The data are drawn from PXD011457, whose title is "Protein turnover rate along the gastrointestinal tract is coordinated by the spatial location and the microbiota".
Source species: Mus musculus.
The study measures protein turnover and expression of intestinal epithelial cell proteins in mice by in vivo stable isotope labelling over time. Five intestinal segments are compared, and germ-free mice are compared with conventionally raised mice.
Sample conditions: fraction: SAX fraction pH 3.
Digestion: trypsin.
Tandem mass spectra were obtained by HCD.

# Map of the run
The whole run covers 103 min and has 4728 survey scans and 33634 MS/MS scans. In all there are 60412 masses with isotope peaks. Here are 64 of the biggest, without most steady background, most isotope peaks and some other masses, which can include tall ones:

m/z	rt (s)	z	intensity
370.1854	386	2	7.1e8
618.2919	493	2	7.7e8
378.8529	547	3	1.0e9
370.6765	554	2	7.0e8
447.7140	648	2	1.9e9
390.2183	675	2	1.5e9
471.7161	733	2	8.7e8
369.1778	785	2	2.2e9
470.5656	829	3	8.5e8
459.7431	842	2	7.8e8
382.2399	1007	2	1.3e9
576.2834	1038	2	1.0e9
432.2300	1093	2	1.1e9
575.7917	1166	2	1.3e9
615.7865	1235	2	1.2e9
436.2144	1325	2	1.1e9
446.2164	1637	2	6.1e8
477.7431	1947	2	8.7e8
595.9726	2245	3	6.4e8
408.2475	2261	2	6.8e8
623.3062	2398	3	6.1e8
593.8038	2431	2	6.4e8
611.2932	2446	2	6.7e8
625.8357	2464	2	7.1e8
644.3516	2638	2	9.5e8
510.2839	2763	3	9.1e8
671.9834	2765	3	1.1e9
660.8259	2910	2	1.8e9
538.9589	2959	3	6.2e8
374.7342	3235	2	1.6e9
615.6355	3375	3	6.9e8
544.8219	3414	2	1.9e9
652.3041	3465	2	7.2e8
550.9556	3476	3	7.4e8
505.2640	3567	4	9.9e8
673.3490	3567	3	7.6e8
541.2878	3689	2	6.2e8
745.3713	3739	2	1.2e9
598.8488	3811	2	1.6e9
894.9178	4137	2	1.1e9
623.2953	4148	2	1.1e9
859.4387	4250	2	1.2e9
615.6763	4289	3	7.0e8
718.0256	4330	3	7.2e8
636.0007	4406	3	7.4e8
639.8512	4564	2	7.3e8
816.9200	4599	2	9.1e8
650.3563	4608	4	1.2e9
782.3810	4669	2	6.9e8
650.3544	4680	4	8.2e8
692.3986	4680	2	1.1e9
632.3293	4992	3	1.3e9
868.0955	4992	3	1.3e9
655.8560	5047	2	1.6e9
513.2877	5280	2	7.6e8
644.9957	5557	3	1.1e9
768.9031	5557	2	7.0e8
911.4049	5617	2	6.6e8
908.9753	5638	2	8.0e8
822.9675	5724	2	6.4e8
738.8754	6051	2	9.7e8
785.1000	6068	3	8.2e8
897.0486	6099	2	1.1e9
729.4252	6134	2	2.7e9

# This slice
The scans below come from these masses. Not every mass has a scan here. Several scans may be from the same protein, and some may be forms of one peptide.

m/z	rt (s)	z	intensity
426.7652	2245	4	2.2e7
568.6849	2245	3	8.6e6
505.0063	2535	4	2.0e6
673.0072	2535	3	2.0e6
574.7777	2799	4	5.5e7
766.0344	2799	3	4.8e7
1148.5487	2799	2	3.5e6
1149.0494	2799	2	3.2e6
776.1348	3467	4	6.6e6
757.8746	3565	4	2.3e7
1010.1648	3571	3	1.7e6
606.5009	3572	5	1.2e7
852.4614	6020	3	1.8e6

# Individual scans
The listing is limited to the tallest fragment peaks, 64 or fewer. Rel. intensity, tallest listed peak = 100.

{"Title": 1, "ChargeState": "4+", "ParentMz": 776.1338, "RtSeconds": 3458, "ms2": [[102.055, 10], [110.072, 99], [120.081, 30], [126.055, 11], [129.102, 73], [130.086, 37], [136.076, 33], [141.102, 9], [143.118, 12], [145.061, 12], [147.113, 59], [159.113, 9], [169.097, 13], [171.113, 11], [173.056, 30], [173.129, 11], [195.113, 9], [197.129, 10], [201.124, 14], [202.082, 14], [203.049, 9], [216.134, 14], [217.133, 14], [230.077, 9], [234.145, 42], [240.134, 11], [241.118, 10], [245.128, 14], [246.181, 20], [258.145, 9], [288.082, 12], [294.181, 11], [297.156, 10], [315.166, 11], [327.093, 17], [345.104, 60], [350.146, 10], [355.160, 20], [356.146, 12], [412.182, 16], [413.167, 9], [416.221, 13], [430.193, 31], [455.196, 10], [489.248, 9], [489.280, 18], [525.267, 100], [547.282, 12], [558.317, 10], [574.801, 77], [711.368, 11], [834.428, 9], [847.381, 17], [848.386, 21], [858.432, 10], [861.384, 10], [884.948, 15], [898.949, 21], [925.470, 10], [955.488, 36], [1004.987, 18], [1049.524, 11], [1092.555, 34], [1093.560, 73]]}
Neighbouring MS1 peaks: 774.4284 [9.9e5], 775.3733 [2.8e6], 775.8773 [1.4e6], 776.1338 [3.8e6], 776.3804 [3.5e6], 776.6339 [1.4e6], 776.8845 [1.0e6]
Assignments:
y1 +K 147.113
y2 +S 234.145
y6 711.368
y7 +F 858.432
y8 +P 955.488
y9 +H 1092.555
b1 +[+57.0215]-I 171.113
y1-H2O 129.102
y1-NH3 130.086
y2-H2O 216.134
a1 143.118
internal VPP 294.181
internal SNI-H2O 297.156
internal SNI 315.166
internal PDH 350.146
immonium E 102.055
immonium H 110.072
immonium F 120.081
immonium Y 136.076
Plausible peptides:
1. [+57.0215]-IWRRSYDVPPPPM[+15.9949]EPDHPFYSNISK - 30%

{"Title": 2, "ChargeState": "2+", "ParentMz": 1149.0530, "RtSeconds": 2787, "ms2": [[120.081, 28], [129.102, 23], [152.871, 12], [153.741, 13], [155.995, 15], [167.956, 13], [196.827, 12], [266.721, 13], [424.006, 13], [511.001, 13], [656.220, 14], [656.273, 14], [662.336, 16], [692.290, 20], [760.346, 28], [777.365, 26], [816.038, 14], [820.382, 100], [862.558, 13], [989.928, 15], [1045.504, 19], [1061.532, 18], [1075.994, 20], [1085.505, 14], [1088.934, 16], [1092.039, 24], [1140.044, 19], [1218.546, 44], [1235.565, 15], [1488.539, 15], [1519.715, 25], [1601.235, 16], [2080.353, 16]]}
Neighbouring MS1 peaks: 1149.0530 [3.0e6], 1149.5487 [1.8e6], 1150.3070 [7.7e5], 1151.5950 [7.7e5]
Assignments:
y7 820.382
y9 +QL 1061.532
y13 1519.715
b5 662.336
b6 +D 777.365
b10 1235.565
y1-H2O 129.102
b6-NH3 760.346
b10-NH3 1218.546
precursor-NH3^2 1140.044
Plausible peptides:
1. DRRYADLTEDQLPSC[+57.0215]ESLK as its M+1 isotope - 60%

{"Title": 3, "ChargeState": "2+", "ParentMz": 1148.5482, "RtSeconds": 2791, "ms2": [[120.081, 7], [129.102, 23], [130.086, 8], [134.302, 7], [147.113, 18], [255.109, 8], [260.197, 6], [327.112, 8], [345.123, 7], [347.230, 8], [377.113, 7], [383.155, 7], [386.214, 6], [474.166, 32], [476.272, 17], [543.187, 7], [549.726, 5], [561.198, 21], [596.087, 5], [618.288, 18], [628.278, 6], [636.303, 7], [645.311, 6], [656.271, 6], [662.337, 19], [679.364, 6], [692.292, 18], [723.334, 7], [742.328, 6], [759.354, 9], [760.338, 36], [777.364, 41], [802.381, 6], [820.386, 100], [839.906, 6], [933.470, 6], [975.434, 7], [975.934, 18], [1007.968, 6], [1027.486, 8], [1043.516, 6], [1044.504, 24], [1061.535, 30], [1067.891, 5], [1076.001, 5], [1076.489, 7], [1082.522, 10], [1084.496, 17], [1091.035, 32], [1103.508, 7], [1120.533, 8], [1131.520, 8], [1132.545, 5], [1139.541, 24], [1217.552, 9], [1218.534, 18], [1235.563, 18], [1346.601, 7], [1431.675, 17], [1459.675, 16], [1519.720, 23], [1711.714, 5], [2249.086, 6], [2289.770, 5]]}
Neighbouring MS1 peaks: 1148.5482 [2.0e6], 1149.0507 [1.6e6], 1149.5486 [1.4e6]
Assignments:
y1 +K 147.113
y2 +L 260.197
y3 +S 347.230
y4 +E 476.272
y5 +C[+57.0215] 636.303
y6 +S 723.334
y7 +P 820.386
y8 +L 933.470
y9 +Q 1061.535
y13 1519.720
y18^2 1091.035
b5 662.337
b6 +D 777.364
b9 +LTE 1120.533
b10 +D 1235.563
b10^2 618.288
b16^2 975.434
y1-H2O 129.102
y1-NH3 130.086
y7-H2O 802.381
y9-H2O 1043.516
y9-NH3 1044.504
y18-NH3^2 1082.522
b2-NH3 255.109
b5-NH3 645.311
b6-H2O 759.354
b6-NH3 760.338
b9-NH3 1103.508
b10-H2O 1217.552
b10-NH3 1218.534
b11-NH3 1346.601
b12-NH3 1459.675
precursor-H2O^2 1139.541
internal PSC[+57.0215]-H2O 327.112
internal PSC[+57.0215] 345.123
internal SC[+57.0215]E 377.113
internal PSC[+57.0215]E 474.166
internal PSC[+57.0215]ES 561.198
Plausible peptides:
1. DRRYADLTEDQLPSC[+57.0215]ESLK - 99%

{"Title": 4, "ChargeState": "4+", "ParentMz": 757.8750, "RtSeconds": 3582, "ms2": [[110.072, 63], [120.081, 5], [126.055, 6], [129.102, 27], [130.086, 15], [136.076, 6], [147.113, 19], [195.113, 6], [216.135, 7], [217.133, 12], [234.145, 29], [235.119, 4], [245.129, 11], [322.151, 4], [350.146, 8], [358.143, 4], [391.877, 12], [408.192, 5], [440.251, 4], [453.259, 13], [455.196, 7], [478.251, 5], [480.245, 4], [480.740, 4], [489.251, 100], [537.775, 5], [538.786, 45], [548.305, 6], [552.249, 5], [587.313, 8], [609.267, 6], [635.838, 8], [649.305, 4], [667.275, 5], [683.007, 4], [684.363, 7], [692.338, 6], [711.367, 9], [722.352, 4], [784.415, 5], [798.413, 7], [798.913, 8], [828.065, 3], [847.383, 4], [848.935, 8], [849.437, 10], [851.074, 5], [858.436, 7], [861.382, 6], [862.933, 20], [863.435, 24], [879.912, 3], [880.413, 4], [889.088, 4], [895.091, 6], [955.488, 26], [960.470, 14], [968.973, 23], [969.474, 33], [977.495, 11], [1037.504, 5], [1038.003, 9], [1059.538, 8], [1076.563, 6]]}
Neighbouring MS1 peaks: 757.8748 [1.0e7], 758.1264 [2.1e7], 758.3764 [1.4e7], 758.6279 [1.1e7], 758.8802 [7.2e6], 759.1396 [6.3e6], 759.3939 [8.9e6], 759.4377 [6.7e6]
Assignments:
y1 +K 147.113
y2 +S 234.145
y5 +SNI 548.305
y6 +Y 711.367
y7 +F 858.436
y8 +P 955.488
y8^2 478.251
y15^2 879.912
b7 977.495
b7^2 489.251
b8 +V 1076.563
b8^2 538.786
b9^2 +P 587.313
b9^3 391.877
b10^2 +P 635.838
b11^2 +P 684.363
b13^2 +PM 798.413
b14^2 +E 862.933
b16^2 +PD 968.973
b17^2 +H 1037.504
y1-H2O 129.102
y1-NH3 130.086
y2-H2O 216.135
y9-H2O^2 537.775
b7-NH3 960.470
b7-H2O^2 480.245
b7-NH3^2 480.740
b8-NH3 1059.538
internal PP 195.113
internal PF-CO 217.133
internal HP 235.119
internal PF 245.129
internal PDH 350.146
internal PME 358.143
internal PFY 408.192
internal PPME 455.196
internal PPPME 552.249
internal PFYSN 609.267
internal PPPPME 649.305
internal PPMEPD 667.275
internal PFYSNI 722.352
immonium H 110.072
immonium F 120.081
immonium Y 136.076
b13^2 13C 798.913
b14^2 13C 863.435
y15^2 13C 880.413
b16^2 13C 969.474
b17^2 13C 1038.003
Plausible peptides:
1. IWRRSYDVPPPPMEPDHPFYSNISK - 99%

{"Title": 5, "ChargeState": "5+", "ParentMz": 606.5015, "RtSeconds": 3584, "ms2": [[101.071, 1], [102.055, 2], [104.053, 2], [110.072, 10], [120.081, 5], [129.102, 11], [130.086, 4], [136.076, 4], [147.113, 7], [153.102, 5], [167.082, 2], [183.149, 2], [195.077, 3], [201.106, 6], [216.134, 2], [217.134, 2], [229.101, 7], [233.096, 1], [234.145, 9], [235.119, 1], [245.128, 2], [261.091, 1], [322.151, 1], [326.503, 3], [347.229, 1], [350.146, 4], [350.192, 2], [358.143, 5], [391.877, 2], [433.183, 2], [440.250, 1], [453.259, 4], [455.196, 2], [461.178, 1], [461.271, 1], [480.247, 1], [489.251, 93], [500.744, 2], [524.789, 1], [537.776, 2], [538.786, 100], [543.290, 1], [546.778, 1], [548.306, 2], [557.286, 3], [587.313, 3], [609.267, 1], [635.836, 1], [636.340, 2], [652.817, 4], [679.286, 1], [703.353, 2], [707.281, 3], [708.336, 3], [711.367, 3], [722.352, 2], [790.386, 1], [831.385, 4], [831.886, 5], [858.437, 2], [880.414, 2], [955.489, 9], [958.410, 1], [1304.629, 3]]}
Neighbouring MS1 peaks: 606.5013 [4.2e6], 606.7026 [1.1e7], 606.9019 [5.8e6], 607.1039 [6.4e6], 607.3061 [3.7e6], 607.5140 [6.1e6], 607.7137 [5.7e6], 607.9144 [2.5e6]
The same neutral mass as scan 4, at another charge and at about the same time. Recurring here: scan 4's b9^3, b10^2, y1, y2, y5, y6, y7 and y8.
Assignments:
y1 +K 147.113
y2 +S 234.145
y3 +I 347.229
y4 +N 461.271
y5 +S 548.306
y6 +Y 711.367
y7 +F 858.437
y8 +P 955.489
y9^2 +H 546.778
y11 +PD 1304.629
y11^2 652.817
y14^2 +PME 831.385
b7^2 489.251
b7^3 326.503
b8^2 +V 538.786
b9^2 +P 587.313
b9^3 391.877
b10^2 +P 635.836
y1-H2O 129.102
y1-NH3 130.086
y2-H2O 216.134
y9-H2O^2 537.776
y12-H2O^2 708.336
b7-H2O^2 480.247
internal PM-CO 201.106
internal PF-CO 217.134
internal PM 229.101
internal ME-CO 233.096
internal HP 235.119
internal PF 245.128
internal ME 261.091
internal PDH 350.146
internal PME 358.143
internal PPME 455.196
internal PFYSN 609.267
internal PMEPDH 707.281
internal PFYSNI 722.352
immonium E 102.055
immonium M 104.053
immonium H 110.072
immonium F 120.081
immonium Y 136.076
b10^2 13C 636.340
y14^2 13C 831.886
Plausible peptides:
1. IWRRSYDVPPPPMEPDHPFYSNISK - 99%

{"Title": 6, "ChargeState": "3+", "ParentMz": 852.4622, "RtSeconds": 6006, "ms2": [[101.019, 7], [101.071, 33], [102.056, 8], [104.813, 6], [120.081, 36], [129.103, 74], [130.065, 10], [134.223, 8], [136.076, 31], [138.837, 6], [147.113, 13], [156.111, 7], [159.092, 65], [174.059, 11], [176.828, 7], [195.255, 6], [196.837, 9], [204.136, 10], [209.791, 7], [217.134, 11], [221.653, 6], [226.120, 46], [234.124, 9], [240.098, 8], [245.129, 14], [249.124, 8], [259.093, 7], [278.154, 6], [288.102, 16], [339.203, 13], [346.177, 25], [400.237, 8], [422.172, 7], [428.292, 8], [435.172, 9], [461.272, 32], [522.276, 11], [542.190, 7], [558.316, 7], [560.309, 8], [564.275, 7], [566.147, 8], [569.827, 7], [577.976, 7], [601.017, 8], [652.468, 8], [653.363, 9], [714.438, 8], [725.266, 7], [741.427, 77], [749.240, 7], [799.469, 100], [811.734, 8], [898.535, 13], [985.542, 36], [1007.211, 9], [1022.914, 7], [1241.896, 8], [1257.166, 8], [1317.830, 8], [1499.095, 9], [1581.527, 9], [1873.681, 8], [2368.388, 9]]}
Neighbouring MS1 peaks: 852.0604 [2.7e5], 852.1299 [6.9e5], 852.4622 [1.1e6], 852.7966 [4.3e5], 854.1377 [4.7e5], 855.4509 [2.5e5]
Assignments:
y1 +K 147.113
y2 +G 204.136
y4 +KE 461.272
y7 +PQI 799.469
y7^2 400.237
y8 +V 898.535
b7 741.427
b9 +PF 985.542
y1-H2O 129.103
internal PQI 339.203
internal PQIKEG 653.363
immonium Q 101.071
immonium E 102.056
immonium F 120.081
immonium W 159.092
Plausible peptides:
1. DTIARALPFWNEEIVPQIKEGK as its M+1 isotope - 90%

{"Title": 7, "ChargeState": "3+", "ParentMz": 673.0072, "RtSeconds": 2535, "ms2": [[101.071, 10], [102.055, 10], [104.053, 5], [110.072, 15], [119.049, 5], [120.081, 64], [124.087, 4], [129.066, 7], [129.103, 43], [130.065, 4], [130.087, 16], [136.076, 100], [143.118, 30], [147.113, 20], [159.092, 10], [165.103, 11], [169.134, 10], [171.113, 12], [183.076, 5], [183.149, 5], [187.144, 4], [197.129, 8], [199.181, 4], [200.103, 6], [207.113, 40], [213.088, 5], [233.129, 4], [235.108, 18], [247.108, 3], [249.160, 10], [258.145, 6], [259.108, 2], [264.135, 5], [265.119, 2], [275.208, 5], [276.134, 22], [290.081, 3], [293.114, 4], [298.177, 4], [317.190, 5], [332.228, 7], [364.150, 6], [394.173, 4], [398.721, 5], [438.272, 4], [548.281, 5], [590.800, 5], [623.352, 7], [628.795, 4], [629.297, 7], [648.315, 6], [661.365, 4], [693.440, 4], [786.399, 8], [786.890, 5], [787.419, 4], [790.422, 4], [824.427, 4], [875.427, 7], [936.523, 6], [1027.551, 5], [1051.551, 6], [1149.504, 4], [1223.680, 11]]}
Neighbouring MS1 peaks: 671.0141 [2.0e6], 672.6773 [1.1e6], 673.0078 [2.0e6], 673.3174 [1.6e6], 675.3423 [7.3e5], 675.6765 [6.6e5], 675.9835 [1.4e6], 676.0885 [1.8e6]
Assignments:
y1 +K 147.113
y2 +K 275.208
y5 +RYV 693.440
y7 +QD 936.523
y8 +N[+0.9840] 1051.551
y9^2 +E 590.800
y10^2 +D 648.315
b2 +AV 171.113
y1-H2O 129.103
y1-NH3 130.087
a2 143.118
internal FQ 276.134
immonium Q 101.071
immonium E 102.055
immonium F 120.081
immonium Y 136.076
Plausible peptides:
1. AVFQYIDEN[+0.9840]QDRYVKK - 95%

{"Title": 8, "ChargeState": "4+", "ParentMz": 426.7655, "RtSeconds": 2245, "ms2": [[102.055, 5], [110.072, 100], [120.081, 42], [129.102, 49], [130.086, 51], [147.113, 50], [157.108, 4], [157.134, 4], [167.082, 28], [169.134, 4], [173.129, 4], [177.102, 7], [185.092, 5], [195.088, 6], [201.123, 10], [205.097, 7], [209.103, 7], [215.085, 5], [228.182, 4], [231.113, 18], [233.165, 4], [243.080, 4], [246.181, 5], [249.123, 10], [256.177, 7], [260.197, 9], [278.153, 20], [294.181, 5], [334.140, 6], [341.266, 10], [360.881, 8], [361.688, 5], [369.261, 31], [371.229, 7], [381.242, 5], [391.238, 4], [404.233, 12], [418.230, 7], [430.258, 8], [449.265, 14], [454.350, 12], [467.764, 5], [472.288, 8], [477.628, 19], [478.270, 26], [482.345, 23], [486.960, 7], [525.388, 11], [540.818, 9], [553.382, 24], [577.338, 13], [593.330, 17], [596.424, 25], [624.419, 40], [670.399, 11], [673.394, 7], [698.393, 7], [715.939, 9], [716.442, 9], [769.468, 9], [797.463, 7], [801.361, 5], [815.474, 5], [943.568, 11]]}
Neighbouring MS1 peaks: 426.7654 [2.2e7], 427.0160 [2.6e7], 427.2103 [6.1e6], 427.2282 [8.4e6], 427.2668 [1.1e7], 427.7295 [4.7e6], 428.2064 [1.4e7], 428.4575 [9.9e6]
Assignments:
y1 +K 147.113
y2 +V 246.181
y9 943.568
y9^2 472.288
y10^2 +H 540.818
y10^3 360.881
b2 +RV 256.177
b3 +L 369.261
b4 +I 482.345
b5 +A 553.382
b6 +A 624.419
b7^2 +H 381.242
b12^3 430.258
b13^2 +G 673.394
b13^3 449.265
b14^3 +I 486.960
y1-H2O 129.102
y1-NH3 130.086
y14-H2O^2 715.939
b2-NH3^2 120.081
b4-NH3^2 233.165
a2 228.182
a3 341.266
a4 454.350
a5 525.388
a6 596.424
internal SL-CO 173.129
internal HG 195.088
internal SL 201.123
internal AH 209.103
immonium H 110.072
y14-H2O^2 13C 716.442
Plausible peptides:
1. RVLIAAHGNSLRGIVK - 99%

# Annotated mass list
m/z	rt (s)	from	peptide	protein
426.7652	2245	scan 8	RVLIAAHGNSLRGIVK	Pgam1 (or a close relative)
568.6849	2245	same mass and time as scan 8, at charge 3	RVLIAAHGNSLRGIVK	Pgam1 (or a close relative)
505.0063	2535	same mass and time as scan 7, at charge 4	AVFQYIDEN[+0.9840]QDRYVKK	Cndp2
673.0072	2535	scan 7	AVFQYIDEN[+0.9840]QDRYVKK	Cndp2
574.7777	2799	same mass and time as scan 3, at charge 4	DRRYADLTEDQLPSC[+57.0215]ESLK	Pgam1
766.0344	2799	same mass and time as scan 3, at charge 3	DRRYADLTEDQLPSC[+57.0215]ESLK	Pgam1
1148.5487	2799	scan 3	DRRYADLTEDQLPSC[+57.0215]ESLK	Pgam1
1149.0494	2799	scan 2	DRRYADLTEDQLPSC[+57.0215]ESLK as its M+1 isotope (uncertain)	Pgam1, if the peptide is right
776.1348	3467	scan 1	[+57.0215]-IWRRSYDVPPPPM[+15.9949]EPDHPFYSNISK (only a guess)	Pgam1, if the peptide is right
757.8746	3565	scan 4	IWRRSYDVPPPPMEPDHPFYSNISK	Pgam1
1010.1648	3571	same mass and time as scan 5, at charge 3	IWRRSYDVPPPPMEPDHPFYSNISK	Pgam1
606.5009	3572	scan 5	IWRRSYDVPPPPMEPDHPFYSNISK	Pgam1
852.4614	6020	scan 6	DTIARALPFWNEEIVPQIKEGK as its M+1 isotope	Pgam1

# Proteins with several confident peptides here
- Scans 3, 4, 5, 6 and 8: 4 peptides of Phosphoglycerate mutase 1 (Pgam1, Q9DBJ1). These scans cover residues 114-195 of its 254 residues. 1 of the peptides could also come from a close relative. Scans 1 and 2 may belong here too.